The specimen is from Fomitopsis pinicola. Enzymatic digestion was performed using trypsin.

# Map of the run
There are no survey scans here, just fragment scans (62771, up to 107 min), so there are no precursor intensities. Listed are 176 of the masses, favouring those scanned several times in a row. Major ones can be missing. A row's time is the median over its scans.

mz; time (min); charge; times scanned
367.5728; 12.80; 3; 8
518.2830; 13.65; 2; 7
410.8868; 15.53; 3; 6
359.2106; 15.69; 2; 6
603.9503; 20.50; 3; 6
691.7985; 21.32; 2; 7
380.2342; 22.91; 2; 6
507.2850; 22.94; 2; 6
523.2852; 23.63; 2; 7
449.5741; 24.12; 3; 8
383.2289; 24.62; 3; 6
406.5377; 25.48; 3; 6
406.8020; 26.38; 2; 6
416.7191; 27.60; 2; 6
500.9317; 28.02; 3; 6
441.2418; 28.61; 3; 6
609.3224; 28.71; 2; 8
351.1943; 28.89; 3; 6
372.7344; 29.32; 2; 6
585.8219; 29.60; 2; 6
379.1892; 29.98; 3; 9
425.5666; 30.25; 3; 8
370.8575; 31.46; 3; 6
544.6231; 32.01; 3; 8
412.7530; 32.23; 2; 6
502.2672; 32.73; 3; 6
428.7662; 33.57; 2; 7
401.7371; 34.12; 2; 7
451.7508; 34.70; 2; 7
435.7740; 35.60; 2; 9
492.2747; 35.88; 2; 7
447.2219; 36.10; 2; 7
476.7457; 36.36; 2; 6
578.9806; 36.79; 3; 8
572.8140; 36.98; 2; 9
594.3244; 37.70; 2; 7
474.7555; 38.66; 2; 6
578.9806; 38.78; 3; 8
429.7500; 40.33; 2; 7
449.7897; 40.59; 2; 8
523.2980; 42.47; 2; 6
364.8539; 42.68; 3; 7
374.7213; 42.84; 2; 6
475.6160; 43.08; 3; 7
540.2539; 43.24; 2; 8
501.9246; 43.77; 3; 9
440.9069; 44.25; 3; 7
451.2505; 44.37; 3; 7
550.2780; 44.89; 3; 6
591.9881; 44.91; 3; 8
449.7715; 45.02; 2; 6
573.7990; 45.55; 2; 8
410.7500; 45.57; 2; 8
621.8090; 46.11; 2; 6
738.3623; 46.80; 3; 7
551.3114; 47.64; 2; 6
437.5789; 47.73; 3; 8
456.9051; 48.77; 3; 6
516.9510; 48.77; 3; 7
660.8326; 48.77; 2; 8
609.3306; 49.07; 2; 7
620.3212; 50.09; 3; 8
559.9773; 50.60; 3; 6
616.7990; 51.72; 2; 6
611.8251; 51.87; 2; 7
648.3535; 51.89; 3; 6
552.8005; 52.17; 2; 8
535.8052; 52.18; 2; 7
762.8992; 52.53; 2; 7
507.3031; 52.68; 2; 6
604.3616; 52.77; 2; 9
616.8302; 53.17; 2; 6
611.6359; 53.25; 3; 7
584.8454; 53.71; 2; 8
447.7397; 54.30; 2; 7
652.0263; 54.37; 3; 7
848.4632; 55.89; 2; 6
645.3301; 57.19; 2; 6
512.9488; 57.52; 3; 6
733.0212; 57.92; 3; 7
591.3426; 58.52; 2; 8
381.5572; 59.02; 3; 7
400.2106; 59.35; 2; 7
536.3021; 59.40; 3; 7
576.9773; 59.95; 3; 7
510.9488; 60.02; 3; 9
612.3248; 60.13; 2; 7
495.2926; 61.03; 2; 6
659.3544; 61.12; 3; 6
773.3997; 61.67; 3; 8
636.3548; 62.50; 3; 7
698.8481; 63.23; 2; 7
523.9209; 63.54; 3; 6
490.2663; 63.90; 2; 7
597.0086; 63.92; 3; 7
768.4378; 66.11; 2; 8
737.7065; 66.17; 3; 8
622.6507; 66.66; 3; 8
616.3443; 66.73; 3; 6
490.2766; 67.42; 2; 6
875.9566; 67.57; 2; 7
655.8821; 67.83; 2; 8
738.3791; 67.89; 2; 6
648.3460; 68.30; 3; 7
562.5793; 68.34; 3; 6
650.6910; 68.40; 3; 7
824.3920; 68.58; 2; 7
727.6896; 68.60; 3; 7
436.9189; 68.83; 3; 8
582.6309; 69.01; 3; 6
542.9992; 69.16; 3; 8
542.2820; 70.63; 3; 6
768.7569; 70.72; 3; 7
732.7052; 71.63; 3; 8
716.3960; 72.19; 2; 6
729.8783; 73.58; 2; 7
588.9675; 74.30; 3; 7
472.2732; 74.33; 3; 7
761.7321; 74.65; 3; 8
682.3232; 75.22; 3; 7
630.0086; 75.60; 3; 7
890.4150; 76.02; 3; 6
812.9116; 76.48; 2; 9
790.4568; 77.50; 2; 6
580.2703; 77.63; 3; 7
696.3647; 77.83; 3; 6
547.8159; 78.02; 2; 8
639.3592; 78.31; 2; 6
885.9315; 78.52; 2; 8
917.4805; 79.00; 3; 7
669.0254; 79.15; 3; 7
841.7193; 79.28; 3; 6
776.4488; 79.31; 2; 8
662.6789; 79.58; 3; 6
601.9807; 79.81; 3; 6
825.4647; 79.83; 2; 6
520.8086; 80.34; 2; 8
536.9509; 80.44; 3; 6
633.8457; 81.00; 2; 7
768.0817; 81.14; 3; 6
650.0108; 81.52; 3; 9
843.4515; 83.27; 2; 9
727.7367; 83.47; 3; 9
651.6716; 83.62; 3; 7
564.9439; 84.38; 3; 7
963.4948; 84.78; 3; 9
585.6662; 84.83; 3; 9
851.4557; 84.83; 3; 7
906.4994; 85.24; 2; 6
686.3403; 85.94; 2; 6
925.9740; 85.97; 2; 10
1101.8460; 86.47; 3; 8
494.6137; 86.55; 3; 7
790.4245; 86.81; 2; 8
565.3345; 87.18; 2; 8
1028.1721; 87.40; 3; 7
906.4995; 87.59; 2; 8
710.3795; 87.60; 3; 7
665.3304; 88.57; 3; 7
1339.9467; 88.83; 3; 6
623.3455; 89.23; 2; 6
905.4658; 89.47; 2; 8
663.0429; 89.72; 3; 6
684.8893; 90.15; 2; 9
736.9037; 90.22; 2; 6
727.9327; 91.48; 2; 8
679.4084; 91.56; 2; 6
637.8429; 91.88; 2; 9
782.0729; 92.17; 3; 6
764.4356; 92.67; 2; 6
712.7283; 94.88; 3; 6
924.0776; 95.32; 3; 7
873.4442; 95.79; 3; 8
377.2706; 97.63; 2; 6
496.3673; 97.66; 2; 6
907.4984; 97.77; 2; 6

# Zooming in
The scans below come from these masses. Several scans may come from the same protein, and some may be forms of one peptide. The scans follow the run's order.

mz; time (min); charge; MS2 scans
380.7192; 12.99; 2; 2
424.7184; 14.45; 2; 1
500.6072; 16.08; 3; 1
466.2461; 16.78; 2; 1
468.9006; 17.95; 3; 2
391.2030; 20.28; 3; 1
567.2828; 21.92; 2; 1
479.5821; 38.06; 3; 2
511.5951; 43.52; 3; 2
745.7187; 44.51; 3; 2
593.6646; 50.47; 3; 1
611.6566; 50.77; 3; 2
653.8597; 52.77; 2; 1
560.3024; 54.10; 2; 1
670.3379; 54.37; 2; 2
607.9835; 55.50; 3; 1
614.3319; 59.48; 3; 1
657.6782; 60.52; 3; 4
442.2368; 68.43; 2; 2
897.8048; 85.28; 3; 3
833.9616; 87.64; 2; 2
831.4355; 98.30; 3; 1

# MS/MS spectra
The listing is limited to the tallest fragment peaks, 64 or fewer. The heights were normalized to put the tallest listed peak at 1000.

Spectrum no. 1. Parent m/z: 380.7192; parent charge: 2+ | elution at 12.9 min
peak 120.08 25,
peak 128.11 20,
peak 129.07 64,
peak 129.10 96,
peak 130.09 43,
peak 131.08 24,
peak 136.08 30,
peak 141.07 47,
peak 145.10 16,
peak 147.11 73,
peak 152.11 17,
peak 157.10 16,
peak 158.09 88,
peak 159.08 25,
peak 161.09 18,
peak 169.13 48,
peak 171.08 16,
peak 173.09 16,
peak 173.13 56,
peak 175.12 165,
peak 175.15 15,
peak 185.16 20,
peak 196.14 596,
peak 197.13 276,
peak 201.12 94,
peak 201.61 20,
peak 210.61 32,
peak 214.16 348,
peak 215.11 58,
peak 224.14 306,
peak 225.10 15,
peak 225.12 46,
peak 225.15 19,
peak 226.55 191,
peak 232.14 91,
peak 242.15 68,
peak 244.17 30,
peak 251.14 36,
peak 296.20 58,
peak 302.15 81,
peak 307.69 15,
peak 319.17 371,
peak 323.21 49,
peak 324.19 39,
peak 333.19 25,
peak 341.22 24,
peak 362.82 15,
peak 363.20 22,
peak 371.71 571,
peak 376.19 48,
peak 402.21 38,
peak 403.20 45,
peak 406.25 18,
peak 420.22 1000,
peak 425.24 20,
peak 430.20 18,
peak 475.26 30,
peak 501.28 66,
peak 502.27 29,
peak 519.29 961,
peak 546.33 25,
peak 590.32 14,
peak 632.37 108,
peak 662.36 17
Peak identities: 420.22 is y4 | 519.29 is y5 | 371.71 is precursor-H2O++ | 319.17 is y3 | 214.16 is a2 | 224.14 is b2-H2O | 175.12 is y1 | 632.37 is y6 | 201.12 is internal VT | 232.14 is y2 | 158.09 is y1-NH3 | 302.15 is y3-NH3 | 242.15 is b2 | 501.28 is y5-H2O | 215.11 is y2-NH3 | 173.13 is internal VT-CO | 323.21 is b3-H2O | 225.12 is b2-NH3 | 403.20 is y4-NH3 | 324.19 is b3-NH3 | 402.21 is y4-H2O | 251.14 is y5-H2O++ | 210.61 is y4++ | 502.27 is y5-NH3 | 341.22 is b3 | 425.24 is b4-NH3 | 201.61 is y4-H2O++ | 307.69 is y6-H2O++
Interpretation: QLVTSGR
How sure: 99%
From: mitochondrial processing peptidase (DAEQUDRAFT_767488, A0A165NLX2, Daedalea quercina)

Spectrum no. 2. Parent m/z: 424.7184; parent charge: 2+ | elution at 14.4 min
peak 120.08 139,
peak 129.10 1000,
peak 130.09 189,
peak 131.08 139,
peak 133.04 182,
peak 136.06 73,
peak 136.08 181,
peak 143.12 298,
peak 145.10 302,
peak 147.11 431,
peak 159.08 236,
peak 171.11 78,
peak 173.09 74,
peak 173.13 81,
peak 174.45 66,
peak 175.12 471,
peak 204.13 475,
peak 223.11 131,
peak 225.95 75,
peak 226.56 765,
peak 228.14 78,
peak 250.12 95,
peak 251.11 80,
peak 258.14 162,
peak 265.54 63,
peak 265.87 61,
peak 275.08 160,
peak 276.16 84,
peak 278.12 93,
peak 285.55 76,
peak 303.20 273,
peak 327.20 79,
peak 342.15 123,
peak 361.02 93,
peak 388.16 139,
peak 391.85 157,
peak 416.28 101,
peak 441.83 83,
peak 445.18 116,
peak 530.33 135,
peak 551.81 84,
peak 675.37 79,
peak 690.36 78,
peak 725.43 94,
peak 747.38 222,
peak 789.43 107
Peak identities: 129.10 is y1-H2O | 204.13 is y2 | 147.11 is y1 | 303.20 is y3 | 159.08 is b2 | 747.38 is y7 | 130.09 is y1-NH3 | 133.04 is C(cam) immonium | 388.16 is internal C[Carbamidomethyl]NI | 131.08 is a2 | 530.33 is y5 | 445.18 is internal GC[Carbamidomethyl]NI | 416.28 is y4 | 327.20 is internal NIV | 690.36 is y6
Interpretation: TGC[Carbamidomethyl]NIVGK
How sure: 99%
From: Cysteine synthase 1 (FOMPIDRAFT_147362, S8EH82, Fomitopsis schrenkii)

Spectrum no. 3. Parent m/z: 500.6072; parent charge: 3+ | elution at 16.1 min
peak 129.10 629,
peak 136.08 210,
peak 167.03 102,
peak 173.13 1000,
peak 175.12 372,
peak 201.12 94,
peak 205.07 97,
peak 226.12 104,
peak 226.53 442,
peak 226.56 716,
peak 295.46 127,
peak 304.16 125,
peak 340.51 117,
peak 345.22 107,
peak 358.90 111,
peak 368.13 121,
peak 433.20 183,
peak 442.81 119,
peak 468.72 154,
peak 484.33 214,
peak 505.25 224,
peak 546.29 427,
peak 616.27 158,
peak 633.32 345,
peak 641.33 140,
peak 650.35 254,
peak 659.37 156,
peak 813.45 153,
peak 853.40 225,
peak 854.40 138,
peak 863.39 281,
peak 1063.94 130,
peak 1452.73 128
Peak identities: 173.13 is a2 | 546.29 is y4 | 175.12 is y1 | 650.35 is y11++ | 433.20 is y3 | 659.37 is y5 | 813.45 is y7 | 304.16 is y2 | 201.12 is b2
Interpretation: TVKDKDGPILEER
How sure: 99%
From: TPR-like protein (DAEQUDRAFT_432604, A0A165NGL0, Daedalea quercina)
Probably co-isolated: M[Oxidation]GYQC[Carbamidomethyl]AVR (2+, m/z 500.72): 205.07 is b2 | 345.22 is y3 | 368.13 is b3 | 505.25 is y4 | 633.32 is y5 | 853.40 is y7

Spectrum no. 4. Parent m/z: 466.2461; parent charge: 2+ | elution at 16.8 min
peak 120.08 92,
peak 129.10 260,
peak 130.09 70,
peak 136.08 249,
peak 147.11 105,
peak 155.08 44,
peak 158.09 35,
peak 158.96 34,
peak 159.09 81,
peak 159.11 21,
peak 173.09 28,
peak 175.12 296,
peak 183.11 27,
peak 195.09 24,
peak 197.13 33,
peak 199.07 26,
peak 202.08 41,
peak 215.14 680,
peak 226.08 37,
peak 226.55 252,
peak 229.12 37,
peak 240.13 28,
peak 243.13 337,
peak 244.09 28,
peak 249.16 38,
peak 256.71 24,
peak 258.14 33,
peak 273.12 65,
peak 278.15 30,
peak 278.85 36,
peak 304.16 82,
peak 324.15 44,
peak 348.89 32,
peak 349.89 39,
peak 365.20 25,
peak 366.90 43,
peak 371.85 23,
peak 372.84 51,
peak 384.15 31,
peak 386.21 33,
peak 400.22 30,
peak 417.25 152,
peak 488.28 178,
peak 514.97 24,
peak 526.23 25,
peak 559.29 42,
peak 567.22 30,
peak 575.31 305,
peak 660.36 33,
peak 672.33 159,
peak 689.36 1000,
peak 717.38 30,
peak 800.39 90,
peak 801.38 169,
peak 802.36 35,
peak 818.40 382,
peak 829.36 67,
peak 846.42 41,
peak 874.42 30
Peak identities: 689.36 is y6 | 215.14 is a2 | 818.40 is y7 | 243.13 is b2 | 575.31 is y5 | 175.12 is y1 | 488.28 is y4 | 801.38 is y7-NH3 | 672.33 is y6-NH3 | 417.25 is y3 | 800.39 is y7-H2O | 304.16 is y2 | 273.12 is internal NSA | 202.08 is internal NS | 226.08 is internal EN-H2O | 158.09 is y1-NH3 | 400.22 is y3-NH3 | 244.09 is internal EN
Interpretation: LENSAIER
How sure: 99%
From: mitochondrial processing peptidase (DAEQUDRAFT_767488, A0A165NLX2, Daedalea quercina)

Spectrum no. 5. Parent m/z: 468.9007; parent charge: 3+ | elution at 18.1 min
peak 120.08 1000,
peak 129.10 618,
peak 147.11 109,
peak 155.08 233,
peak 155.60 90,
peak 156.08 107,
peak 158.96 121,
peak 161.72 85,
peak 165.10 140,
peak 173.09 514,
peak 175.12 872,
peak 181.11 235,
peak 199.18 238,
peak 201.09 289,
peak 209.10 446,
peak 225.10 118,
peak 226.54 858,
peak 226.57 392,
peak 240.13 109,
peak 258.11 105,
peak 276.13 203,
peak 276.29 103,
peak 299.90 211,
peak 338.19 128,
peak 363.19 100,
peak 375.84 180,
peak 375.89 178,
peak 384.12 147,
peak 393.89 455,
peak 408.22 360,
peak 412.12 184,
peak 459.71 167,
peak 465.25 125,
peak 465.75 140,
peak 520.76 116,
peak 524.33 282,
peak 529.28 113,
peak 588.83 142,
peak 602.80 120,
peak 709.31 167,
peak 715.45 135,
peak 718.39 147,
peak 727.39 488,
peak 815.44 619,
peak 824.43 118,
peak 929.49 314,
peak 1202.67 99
Peak identities: 120.08 is F immonium | 175.12 is y1 | 815.44 is y8 | 173.09 is a2 | 408.22 is y8++ | 929.49 is y9 | 201.09 is b2 | 718.39 is y7 | 465.75 is y9++ isotope | 465.25 is y9++ | 602.80 is y11++ | 520.76 is y10-NH3++ | 529.28 is y10++
Interpretation: AEFQNPGGSVKDR
How sure: 99%
From: Cysteine synthase 1 (FOMPIDRAFT_147362, S8EH82, Fomitopsis schrenkii)

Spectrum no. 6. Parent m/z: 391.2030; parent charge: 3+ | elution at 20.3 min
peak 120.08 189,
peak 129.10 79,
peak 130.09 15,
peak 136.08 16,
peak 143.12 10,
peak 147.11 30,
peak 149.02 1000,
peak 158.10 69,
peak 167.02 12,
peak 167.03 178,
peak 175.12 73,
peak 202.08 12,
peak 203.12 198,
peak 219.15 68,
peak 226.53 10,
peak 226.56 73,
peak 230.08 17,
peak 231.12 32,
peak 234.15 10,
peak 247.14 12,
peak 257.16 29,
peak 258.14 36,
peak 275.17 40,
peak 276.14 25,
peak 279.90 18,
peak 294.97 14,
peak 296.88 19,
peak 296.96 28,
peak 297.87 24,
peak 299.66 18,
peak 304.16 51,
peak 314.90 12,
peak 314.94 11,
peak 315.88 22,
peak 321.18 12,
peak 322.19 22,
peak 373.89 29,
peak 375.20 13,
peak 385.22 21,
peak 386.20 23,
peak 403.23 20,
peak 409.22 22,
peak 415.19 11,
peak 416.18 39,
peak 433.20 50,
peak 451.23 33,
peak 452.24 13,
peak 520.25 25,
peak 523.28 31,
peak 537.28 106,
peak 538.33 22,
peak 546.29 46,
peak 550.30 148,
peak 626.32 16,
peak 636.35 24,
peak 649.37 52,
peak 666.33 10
Compared with scan 3, this peptide measures about 328.21 Da lighter. Recurring here: that scan's y1, y2, y3 and y4.
Peak identities: 175.12 is y1 | 304.16 is y2 | 433.20 is y3 | 546.29 is y4 | 416.18 is b4 | 626.32 is b6 | 415.19 is y3-H2O
Interpretation: DKDGPILEER
How sure: 90%
From: TPR-like protein (DAEQUDRAFT_432604, A0A165NGL0, Daedalea quercina)

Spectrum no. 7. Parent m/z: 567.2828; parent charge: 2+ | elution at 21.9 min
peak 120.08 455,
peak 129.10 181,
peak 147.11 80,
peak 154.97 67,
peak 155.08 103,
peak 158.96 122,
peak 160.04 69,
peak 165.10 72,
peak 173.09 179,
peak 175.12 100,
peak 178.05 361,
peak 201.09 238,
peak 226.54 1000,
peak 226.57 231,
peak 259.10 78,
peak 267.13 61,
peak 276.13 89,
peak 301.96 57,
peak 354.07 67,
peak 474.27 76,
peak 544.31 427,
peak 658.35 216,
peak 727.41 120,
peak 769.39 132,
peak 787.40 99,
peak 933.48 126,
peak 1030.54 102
Relative to scan 5, this peptide measures about 271.13 Da lighter. The peaks in common include that scan's b2. Shifted by that mass: scan 5's y8 to 544.31 (y6 here), y9 to 658.35 (y7 here).
Peak identities: 120.08 is F immonium | 544.31 is y6 | 201.09 is b2 | 658.35 is y7 | 129.10 is y1-H2O | 173.09 is a2 | 769.39 is y8-NH3 | 933.48 is y9 | 147.11 is y1
Interpretation: AEFQNPGGSVK
How sure: 90%
From: Cysteine synthase 1 (FOMPIDRAFT_147362, S8EH82, Fomitopsis schrenkii)

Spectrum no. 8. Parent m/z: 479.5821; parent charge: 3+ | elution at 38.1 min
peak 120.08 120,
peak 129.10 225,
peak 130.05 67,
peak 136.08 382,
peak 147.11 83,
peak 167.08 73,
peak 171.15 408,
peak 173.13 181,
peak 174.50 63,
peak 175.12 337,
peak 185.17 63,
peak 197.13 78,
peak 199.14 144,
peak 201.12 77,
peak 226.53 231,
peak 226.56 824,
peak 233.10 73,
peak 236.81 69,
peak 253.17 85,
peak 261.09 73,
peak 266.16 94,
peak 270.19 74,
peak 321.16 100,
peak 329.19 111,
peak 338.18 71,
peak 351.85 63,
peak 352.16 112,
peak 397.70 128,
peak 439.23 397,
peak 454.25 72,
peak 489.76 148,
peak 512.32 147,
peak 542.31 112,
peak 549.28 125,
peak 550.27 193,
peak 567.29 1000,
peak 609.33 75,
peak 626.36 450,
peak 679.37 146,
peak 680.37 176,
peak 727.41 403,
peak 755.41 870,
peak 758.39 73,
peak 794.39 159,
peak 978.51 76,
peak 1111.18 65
Peak identities: 171.15 is a2 | 175.12 is y1 | 794.39 is y7 | 489.76 is y9++ | 679.37 is y6 | 199.14 is b2 | 397.70 is y7++ | 352.16 is internal DHV | 542.31 is y5 | 329.19 is y3 | 978.51 is y9 | 758.39 is b7 | 454.25 is y8++
Interpretation: VVEMALDHVNPGR
How sure: 99%
From: Arginase (FOMPIDRAFT_1037049, S8FCM4, Fomitopsis schrenkii)

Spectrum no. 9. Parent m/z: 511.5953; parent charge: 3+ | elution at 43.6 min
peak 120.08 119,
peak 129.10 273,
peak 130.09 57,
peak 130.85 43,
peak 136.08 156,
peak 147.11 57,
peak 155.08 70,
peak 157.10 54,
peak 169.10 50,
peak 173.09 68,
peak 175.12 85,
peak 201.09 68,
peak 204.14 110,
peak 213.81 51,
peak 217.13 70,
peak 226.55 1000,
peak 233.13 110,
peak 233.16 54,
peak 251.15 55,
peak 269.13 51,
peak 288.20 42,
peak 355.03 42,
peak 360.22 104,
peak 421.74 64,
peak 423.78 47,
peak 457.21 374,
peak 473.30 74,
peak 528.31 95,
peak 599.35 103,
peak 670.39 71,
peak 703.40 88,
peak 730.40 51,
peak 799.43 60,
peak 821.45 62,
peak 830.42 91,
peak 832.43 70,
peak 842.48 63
Peak identities: 457.21 is b4 | 129.10 is y1-H2O | 120.08 is F immonium | 204.14 is y2 | 360.22 is y4 | 703.40 is y7 | 473.30 is y5 | 832.43 is y8 | 130.09 is y1-NH3 | 147.11 is y1 | 269.13 is b5-NH3++
Interpretation: DRGQPFETEIGVGK
How sure: 99%
From: peptidylprolyl isomerase (FOMPIDRAFT_1139187, S8EQ61, Fomitopsis schrenkii)

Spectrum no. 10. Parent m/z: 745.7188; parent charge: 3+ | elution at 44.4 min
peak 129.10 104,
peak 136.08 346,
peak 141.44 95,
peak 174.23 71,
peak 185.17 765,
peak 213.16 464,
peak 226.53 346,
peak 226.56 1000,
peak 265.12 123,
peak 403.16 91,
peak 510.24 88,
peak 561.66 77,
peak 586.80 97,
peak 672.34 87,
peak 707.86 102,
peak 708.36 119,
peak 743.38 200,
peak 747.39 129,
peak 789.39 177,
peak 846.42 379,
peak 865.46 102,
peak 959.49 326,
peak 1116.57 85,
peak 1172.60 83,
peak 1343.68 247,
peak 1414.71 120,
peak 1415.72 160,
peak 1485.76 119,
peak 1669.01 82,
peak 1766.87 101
Peak identities: 185.17 is a2 | 213.16 is b2 | 846.42 is y8 | 136.08 is Y immonium | 959.49 is y9 | 1343.68 is y14 | 743.38 is y16++ | 789.39 is y7 | 1415.72 is y15 isotope | 265.12 is internal YT | 1414.71 is y15 | 708.36 is y15++ isotope | 1485.76 is y16 | 129.10 is y1-H2O | 707.86 is y15++ | 586.80 is y12++ | 672.34 is y14++ | 1172.60 is y12
Interpretation: VIYTSSVAAGNGGVIGPHYASSK
How sure: 90%
From: NAD-binding protein (FOMPIDRAFT_158748, S8DZD4, Fomitopsis schrenkii)

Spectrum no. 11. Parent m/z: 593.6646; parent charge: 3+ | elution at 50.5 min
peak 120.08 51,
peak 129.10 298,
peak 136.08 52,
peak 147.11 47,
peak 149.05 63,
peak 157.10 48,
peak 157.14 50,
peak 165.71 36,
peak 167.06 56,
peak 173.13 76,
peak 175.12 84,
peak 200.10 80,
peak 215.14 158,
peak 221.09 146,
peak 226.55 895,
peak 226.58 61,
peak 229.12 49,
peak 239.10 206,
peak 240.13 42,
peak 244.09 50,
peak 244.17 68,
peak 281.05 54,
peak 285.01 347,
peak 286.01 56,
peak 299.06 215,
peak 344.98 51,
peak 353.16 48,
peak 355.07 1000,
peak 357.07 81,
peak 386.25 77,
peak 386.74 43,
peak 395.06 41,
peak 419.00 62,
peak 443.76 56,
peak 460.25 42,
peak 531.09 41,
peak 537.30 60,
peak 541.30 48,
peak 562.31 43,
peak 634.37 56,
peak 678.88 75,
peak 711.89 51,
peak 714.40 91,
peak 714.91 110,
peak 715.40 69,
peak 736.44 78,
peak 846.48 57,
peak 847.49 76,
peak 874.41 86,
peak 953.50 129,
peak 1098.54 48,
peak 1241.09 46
Peak identities: 129.10 is a2 | 953.50 is y9 | 244.17 is y2 | 711.89 is y13++ | 120.08 is F immonium | 541.30 is y10++ | 157.10 is b2 | 147.11 is y1 | 240.13 is b3-H2O
Interpretation: GVTVEVIKPGDGVHFPK
How sure: 90%
From: peptidylprolyl isomerase (FOMPIDRAFT_1139187, S8EQ61, Fomitopsis schrenkii)

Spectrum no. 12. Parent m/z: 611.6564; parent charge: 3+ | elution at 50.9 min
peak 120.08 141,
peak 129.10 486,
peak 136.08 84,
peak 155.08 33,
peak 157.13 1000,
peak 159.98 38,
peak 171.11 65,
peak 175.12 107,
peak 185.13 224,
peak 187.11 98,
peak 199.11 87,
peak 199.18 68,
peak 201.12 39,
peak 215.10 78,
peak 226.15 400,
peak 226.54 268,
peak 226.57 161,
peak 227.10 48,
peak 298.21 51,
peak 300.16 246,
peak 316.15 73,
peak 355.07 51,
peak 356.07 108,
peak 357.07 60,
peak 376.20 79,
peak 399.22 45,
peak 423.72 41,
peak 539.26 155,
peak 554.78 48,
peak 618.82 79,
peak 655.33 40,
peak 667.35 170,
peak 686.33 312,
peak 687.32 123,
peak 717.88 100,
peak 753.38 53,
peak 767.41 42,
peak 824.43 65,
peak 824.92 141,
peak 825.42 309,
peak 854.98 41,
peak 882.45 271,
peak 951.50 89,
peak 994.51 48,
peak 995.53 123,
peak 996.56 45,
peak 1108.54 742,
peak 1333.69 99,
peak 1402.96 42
Peak identities: 157.13 is a2 | 1108.54 is y9 | 226.15 is internal PK | 686.33 is y5 | 882.45 is y7 | 300.16 is b3 | 185.13 is b2 | 667.35 is y11++ | 539.26 is y4 | 824.92 is y14++ | 120.08 is F immonium | 175.12 is y1 | 717.88 is y12++ | 1333.69 is y11 | 187.11 is internal DV-CO | 951.50 is b9 | 199.11 is internal TP | 136.08 is Y immonium | 618.82 is y10++ | 376.20 is y3 | 215.10 is internal DV | 171.11 is internal TP-CO | 554.78 is y9++ | 227.10 is internal PE | 399.22 is b4 | 767.41 is y13++ | 201.12 is internal VT
Interpretation: AIDVTPKPEPVFYSNR
How sure: 99%
From: TPR-like protein (DAEQUDRAFT_432604, A0A165NGL0, Daedalea quercina)

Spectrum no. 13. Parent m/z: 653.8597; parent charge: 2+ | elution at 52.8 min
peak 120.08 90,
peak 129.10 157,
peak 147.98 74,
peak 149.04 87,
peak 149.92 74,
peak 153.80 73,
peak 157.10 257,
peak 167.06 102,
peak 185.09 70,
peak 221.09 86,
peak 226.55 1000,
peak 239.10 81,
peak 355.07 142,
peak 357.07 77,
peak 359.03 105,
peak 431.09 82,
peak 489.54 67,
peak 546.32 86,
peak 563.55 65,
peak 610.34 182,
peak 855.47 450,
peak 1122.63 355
Peak identities: 855.47 is y8 | 1122.63 is y11 | 157.10 is a2 | 610.34 is y12++ | 185.09 is b2
Interpretation: SPPGLPEGVNIAR
How sure: 90%
From: Conserved oligomeric Golgi complex subunit 5 (FOMPIDRAFT_1062295, S8DUK2, Fomitopsis schrenkii)

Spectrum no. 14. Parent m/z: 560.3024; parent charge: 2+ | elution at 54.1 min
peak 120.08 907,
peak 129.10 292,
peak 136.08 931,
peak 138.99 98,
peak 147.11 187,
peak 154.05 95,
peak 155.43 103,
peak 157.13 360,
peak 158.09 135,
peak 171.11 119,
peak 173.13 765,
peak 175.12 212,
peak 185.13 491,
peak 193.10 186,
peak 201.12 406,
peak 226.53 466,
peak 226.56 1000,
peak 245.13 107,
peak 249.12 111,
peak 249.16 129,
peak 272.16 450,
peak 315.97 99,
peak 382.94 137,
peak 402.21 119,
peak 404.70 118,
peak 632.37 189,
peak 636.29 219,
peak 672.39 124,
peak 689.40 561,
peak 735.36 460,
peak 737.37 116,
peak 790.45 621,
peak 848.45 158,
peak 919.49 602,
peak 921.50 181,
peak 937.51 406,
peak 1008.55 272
Peak identities: 120.08 is F immonium | 173.13 is a2 | 919.49 is y8 | 735.36 is y6 | 272.16 is b3 | 201.12 is b2 | 636.29 is y5 | 175.12 is y1 | 848.45 is y7 | 158.09 is y1-NH3 | 402.21 is y3-NH3
Interpretation: TVAIVGC[Carbamidomethyl]PFR
How sure: 99%
From: Arginase (FOMPIDRAFT_1037049, S8FCM4, Fomitopsis schrenkii)

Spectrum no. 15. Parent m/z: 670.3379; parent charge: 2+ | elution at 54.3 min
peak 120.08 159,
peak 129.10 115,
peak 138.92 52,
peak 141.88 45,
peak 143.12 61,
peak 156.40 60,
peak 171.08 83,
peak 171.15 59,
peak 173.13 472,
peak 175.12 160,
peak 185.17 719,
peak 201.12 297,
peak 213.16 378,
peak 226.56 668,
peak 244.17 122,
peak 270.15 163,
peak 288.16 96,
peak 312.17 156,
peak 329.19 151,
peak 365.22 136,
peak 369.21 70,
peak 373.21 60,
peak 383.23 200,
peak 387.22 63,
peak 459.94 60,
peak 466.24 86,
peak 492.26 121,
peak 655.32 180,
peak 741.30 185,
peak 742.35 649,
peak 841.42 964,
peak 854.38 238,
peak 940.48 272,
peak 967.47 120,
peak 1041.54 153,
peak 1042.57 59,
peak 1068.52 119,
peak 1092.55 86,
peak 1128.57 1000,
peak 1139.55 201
Peak identities: 173.13 is a2 | 201.12 is b2 | 854.38 is y7 | 1139.55 is y10 | 741.30 is y6 | 175.12 is y1 | 244.17 is a3 | 967.47 is y8 | 1068.52 is y9 | 466.24 is y4 | 373.21 is b4
Interpretation: TVATILC[Carbamidomethyl]DGAYR
How sure: 99%
From: Cysteine synthase 1 (FOMPIDRAFT_147362, S8EH82, Fomitopsis schrenkii)

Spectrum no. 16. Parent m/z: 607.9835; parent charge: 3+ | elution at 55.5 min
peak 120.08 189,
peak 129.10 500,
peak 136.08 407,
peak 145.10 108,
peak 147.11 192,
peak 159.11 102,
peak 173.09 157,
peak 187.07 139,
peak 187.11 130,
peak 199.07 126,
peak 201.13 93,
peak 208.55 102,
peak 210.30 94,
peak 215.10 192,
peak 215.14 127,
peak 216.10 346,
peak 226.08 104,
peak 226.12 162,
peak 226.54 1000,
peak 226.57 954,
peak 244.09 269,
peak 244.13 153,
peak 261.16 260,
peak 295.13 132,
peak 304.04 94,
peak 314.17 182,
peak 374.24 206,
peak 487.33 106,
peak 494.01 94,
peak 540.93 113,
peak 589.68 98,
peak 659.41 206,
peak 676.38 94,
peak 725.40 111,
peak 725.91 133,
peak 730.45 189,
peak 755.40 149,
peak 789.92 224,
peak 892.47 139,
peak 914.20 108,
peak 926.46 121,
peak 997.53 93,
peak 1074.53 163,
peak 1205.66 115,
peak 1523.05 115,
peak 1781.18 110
Peak identities: 129.10 is y1-H2O | 136.08 is Y immonium | 216.10 is a2 | 244.09 is b2 | 261.16 is y2 | 789.92 is y14++ | 374.24 is y3 | 659.41 is y6 | 147.11 is y1 | 730.45 is y7 | 314.17 is internal EAL | 244.13 is y2-NH3 | 725.91 is y13++ isotope | 725.40 is y13++ | 487.33 is y4 | 226.08 is b2-H2O
Interpretation: NEEALRDYTAATILNK
How sure: 99%
From: TPR-like protein (DAEQUDRAFT_432604, A0A165NGL0, Daedalea quercina)

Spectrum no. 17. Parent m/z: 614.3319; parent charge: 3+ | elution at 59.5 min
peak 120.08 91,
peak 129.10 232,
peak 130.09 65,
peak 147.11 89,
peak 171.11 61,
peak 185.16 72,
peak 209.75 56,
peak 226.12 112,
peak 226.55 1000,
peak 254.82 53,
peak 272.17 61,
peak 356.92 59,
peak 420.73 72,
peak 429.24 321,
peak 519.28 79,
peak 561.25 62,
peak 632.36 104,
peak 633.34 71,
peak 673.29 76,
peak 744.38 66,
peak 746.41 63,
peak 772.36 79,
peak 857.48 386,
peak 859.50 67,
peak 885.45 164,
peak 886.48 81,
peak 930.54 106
Peak identities: 857.48 is y8 | 429.24 is y8++ | 129.10 is y1-H2O | 885.45 is b8 | 632.36 is y6 | 147.11 is y1 | 519.28 is y5 | 185.16 is a2 | 420.73 is y8-NH3++ | 130.09 is y1-NH3
Interpretation: VIKGWDEGVPQLSVGEK
How sure: 90%
From: peptidylprolyl isomerase (FOMPIDRAFT_1139187, S8EQ61, Fomitopsis schrenkii)

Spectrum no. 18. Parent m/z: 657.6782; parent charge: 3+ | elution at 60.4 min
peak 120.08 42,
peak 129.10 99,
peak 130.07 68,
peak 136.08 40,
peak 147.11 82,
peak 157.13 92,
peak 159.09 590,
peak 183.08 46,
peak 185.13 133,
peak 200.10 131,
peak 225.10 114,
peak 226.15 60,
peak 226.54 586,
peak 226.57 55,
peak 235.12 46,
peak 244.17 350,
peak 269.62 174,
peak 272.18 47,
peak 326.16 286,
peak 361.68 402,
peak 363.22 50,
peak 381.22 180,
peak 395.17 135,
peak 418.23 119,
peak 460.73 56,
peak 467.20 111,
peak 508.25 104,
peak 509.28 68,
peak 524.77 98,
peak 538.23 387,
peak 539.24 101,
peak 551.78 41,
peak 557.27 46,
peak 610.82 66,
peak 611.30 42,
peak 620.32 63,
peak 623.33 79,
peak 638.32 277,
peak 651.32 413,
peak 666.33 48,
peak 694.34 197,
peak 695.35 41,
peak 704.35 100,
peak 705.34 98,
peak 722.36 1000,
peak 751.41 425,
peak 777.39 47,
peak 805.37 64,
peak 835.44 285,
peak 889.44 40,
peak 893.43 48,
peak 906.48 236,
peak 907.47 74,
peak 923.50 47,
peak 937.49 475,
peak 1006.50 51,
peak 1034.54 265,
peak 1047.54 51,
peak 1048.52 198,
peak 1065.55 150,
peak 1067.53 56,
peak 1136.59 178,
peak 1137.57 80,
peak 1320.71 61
Peak identities: 722.36 is b7 | 159.09 is W immonium | 937.49 is y7 | 751.41 is y6 | 651.32 is b6 | 361.68 is b7++ | 538.23 is b5 | 244.17 is y2 | 326.16 is b6++ | 835.44 is b8 | 638.32 is y5 | 1034.54 is b10 | 906.48 is b9 | 1048.52 is y8-NH3 | 381.22 is y3 | 1136.59 is y9 | 269.62 is b5++ | 1065.55 is y8 | 395.17 is internal EQH | 185.13 is internal AL | 200.10 is internal AQ | 418.23 is b8++ | 225.10 is b2 | 467.20 is b4 | 508.25 is internal LEQH | 704.35 is b7-H2O | 129.10 is y1-H2O | 157.13 is internal AL-CO | 147.11 is y1 | 623.33 is a6 | 509.28 is y4 | 610.82 is b11++ | 620.32 is y5-H2O | 1320.71 is y11 | 226.15 is y2-H2O | 460.73 is y7-NH3++ | 1047.54 is y8-H2O | 363.22 is y3-H2O | 557.27 is internal QWLE | 235.12 is internal HP
Interpretation: HSQNALALAQWLEQHPK
How sure: 99%
From: Putative O-acetylhomoserine-lyase (DAEQUDRAFT_693909, A0A165NXJ8, Daedalea quercina)

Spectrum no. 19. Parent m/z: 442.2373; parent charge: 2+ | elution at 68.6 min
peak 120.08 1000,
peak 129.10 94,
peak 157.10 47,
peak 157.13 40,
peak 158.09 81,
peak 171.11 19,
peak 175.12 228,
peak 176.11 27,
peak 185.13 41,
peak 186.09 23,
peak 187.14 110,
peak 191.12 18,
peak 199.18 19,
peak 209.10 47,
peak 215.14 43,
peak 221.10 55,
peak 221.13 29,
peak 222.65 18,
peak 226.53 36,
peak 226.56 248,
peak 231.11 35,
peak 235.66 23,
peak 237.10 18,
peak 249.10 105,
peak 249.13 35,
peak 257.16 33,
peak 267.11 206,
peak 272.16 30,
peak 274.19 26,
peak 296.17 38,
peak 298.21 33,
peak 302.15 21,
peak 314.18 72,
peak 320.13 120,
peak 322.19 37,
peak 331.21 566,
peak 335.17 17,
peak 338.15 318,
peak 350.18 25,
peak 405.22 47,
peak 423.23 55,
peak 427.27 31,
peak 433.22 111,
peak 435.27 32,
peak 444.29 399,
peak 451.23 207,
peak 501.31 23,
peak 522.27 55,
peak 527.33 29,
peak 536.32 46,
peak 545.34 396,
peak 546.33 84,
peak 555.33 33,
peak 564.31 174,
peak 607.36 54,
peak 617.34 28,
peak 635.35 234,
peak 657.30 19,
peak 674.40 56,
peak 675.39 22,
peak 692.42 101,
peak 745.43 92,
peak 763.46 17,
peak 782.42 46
Peak identities: 120.08 is F immonium | 635.35 is y5 | 175.12 is y1 | 451.23 is y3 | 564.31 is y4 | 433.22 is y3-H2O | 158.09 is y1-NH3 | 249.13 is b2 | 231.11 is b2-H2O | 221.13 is a2 | 617.34 is y5-H2O | 302.15 is b3-H2O
Interpretation: FTAIFER
How sure: 45%
From: DUF323-domain-containing protein (DAEQUDRAFT_674006, A0A165NJI1, Daedalea quercina), if the peptide is right

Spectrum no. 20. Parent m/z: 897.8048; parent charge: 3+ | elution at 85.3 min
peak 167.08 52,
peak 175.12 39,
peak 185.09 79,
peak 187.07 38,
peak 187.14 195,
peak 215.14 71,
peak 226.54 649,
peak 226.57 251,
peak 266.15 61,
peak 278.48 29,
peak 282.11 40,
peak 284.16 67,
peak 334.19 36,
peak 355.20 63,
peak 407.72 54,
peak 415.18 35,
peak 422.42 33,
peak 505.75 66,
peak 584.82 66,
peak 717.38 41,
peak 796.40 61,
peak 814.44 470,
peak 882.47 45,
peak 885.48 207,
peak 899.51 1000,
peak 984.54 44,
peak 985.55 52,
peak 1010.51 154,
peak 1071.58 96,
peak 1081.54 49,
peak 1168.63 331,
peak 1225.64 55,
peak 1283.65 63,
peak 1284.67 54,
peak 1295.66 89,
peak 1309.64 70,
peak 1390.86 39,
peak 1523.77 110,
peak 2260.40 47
Peak identities: 814.44 is y8 | 1168.63 is y12 | 885.48 is y9 | 187.14 is a2 | 1523.77 is b14 | 1071.58 is y11 | 1295.66 is b12 | 215.14 is b2 | 284.16 is internal PSV | 584.82 is y12++ | 1283.65 is y13 | 355.20 is internal PSVA | 266.15 is internal PSV-H2O | 407.72 is y8++ | 985.55 is y10 isotope | 984.54 is y10 | 717.38 is y7 | 175.12 is y1 | 334.19 is internal PVH | 415.18 is internal DALD
Interpretation: TLPVHLSFDVDALDPSVAPSTGTPVR
How sure: 90%
From: Arginase (FOMPIDRAFT_1037049, S8FCM4, Fomitopsis schrenkii)

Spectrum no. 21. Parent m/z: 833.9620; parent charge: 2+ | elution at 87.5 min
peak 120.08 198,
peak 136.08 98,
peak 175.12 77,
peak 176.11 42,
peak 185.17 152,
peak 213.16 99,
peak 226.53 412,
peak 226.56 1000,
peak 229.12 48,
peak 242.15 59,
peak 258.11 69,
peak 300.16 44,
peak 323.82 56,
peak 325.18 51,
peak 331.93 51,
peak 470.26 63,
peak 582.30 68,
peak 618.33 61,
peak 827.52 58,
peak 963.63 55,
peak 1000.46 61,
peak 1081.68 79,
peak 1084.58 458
Peak identities: 1084.58 is y10 | 185.17 is a2 | 213.16 is b2 | 258.11 is internal EAG | 470.26 is b5 | 618.33 is y5 | 242.15 is internal AGL | 325.18 is internal GLPG | 300.16 is internal VEA
Interpretation: LVEAGLPGQLADLGWK
How sure: 90%
From: Arginase (FOMPIDRAFT_1037049, S8FCM4, Fomitopsis schrenkii)

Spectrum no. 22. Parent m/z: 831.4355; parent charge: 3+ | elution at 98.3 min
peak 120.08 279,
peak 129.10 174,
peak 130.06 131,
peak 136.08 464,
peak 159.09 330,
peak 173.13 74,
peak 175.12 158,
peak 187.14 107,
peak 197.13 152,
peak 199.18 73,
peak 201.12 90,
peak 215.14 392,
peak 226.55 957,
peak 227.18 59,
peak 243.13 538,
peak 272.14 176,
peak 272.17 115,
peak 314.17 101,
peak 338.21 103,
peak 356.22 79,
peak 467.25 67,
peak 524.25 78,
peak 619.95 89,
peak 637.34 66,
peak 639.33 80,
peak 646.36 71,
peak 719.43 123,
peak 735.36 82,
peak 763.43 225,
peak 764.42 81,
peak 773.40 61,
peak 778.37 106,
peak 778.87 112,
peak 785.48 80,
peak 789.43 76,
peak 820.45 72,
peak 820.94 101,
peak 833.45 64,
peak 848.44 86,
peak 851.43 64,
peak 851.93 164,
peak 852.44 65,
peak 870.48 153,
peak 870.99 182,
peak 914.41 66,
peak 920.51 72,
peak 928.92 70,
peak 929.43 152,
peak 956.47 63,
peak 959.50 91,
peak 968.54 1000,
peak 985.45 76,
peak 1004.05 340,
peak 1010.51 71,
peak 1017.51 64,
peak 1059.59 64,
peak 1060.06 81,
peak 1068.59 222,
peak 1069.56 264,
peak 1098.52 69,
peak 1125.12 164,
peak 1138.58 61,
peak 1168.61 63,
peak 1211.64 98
Peak identities: 136.08 is Y immonium | 129.10 is y1-H2O | 985.45 is y9 | 1098.52 is y10 | 914.41 is y8 | 1168.61 is b11
Interpretation: LGKPNEMADIVLLLASNGYMTNK
How sure: 60%
From: NAD-binding protein (FOMPIDRAFT_158748, S8DZD4, Fomitopsis schrenkii), if the peptide is right

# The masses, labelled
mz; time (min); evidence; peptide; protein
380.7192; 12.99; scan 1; QLVTSGR; mitochondrial processing peptidase (A0A165NLX2)
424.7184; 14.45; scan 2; TGC[Carbamidomethyl]NIVGK; Cysteine synthase 1 (S8EH82)
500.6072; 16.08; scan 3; TVKDKDGPILEER; TPR-like protein (A0A165NGL0)
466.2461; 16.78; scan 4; LENSAIER; mitochondrial processing peptidase (A0A165NLX2)
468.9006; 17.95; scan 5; AEFQNPGGSVKDR; Cysteine synthase 1 (S8EH82)
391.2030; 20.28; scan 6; DKDGPILEER; TPR-like protein (A0A165NGL0)
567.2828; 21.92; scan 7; AEFQNPGGSVK; Cysteine synthase 1 (S8EH82)
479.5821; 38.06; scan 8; VVEMALDHVNPGR; Arginase (S8FCM4)
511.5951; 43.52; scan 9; DRGQPFETEIGVGK; peptidylprolyl isomerase (S8EQ61)
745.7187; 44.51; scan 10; VIYTSSVAAGNGGVIGPHYASSK; NAD-binding protein (S8DZD4)
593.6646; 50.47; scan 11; GVTVEVIKPGDGVHFPK; peptidylprolyl isomerase (S8EQ61)
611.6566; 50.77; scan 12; AIDVTPKPEPVFYSNR; TPR-like protein (A0A165NGL0)
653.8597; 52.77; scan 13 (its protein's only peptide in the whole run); SPPGLPEGVNIAR; Conserved oligomeric Golgi complex subunit 5 (S8DUK2) (rests on one peptide)
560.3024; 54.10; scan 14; TVAIVGC[Carbamidomethyl]PFR; Arginase (S8FCM4)
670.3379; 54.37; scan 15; TVATILC[Carbamidomethyl]DGAYR; Cysteine synthase 1 (S8EH82)
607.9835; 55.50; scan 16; NEEALRDYTAATILNK; TPR-like protein (A0A165NGL0)
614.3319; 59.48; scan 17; VIKGWDEGVPQLSVGEK; peptidylprolyl isomerase (S8EQ61)
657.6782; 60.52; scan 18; HSQNALALAQWLEQHPK; Putative O-acetylhomoserine-lyase (A0A165NXJ8)
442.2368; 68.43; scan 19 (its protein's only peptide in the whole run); FTAIFER (only a guess); DUF323-domain-containing protein (A0A165NJI1), if the peptide is right (rests on one peptide)
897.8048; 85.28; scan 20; TLPVHLSFDVDALDPSVAPSTGTPVR; Arginase (S8FCM4)
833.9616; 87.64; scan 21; LVEAGLPGQLADLGWK; Arginase (S8FCM4)
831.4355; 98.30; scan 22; LGKPNEMADIVLLLASNGYMTNK (uncertain); NAD-binding protein (S8DZD4), if the peptide is right

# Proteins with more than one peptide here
- Scans 1 and 4: 2 peptides of mitochondrial processing peptidase (DAEQUDRAFT_767488, A0A165NLX2, Daedalea quercina). These scans cover residues 147-154 and 410-416 of its 474 residues.
- Scans 2, 5, 7 and 15: 4 peptides of Cysteine synthase 1 (FOMPIDRAFT_147362, S8EH82, Fomitopsis schrenkii). These scans cover residues 41-61 and 314-325 of its 356 residues.
- Scans 3, 6, 12 and 16: 4 peptides of TPR-like protein (DAEQUDRAFT_432604, A0A165NGL0, Daedalea quercina). These scans cover residues 74-86, 143-158 and 204-219 of its 257 residues.
- Scans 8, 14, 20 and 21: 4 peptides of Arginase (FOMPIDRAFT_1037049, S8FCM4, Fomitopsis schrenkii). These scans cover residues 20-29, 44-59 and 222-260 of its 320 residues.
- Scans 9, 11 and 17: 3 peptides of peptidylprolyl isomerase (FOMPIDRAFT_1139187, S8EQ61, Fomitopsis schrenkii). These scans cover residues 2-18 and 42-72 of its 108 residues.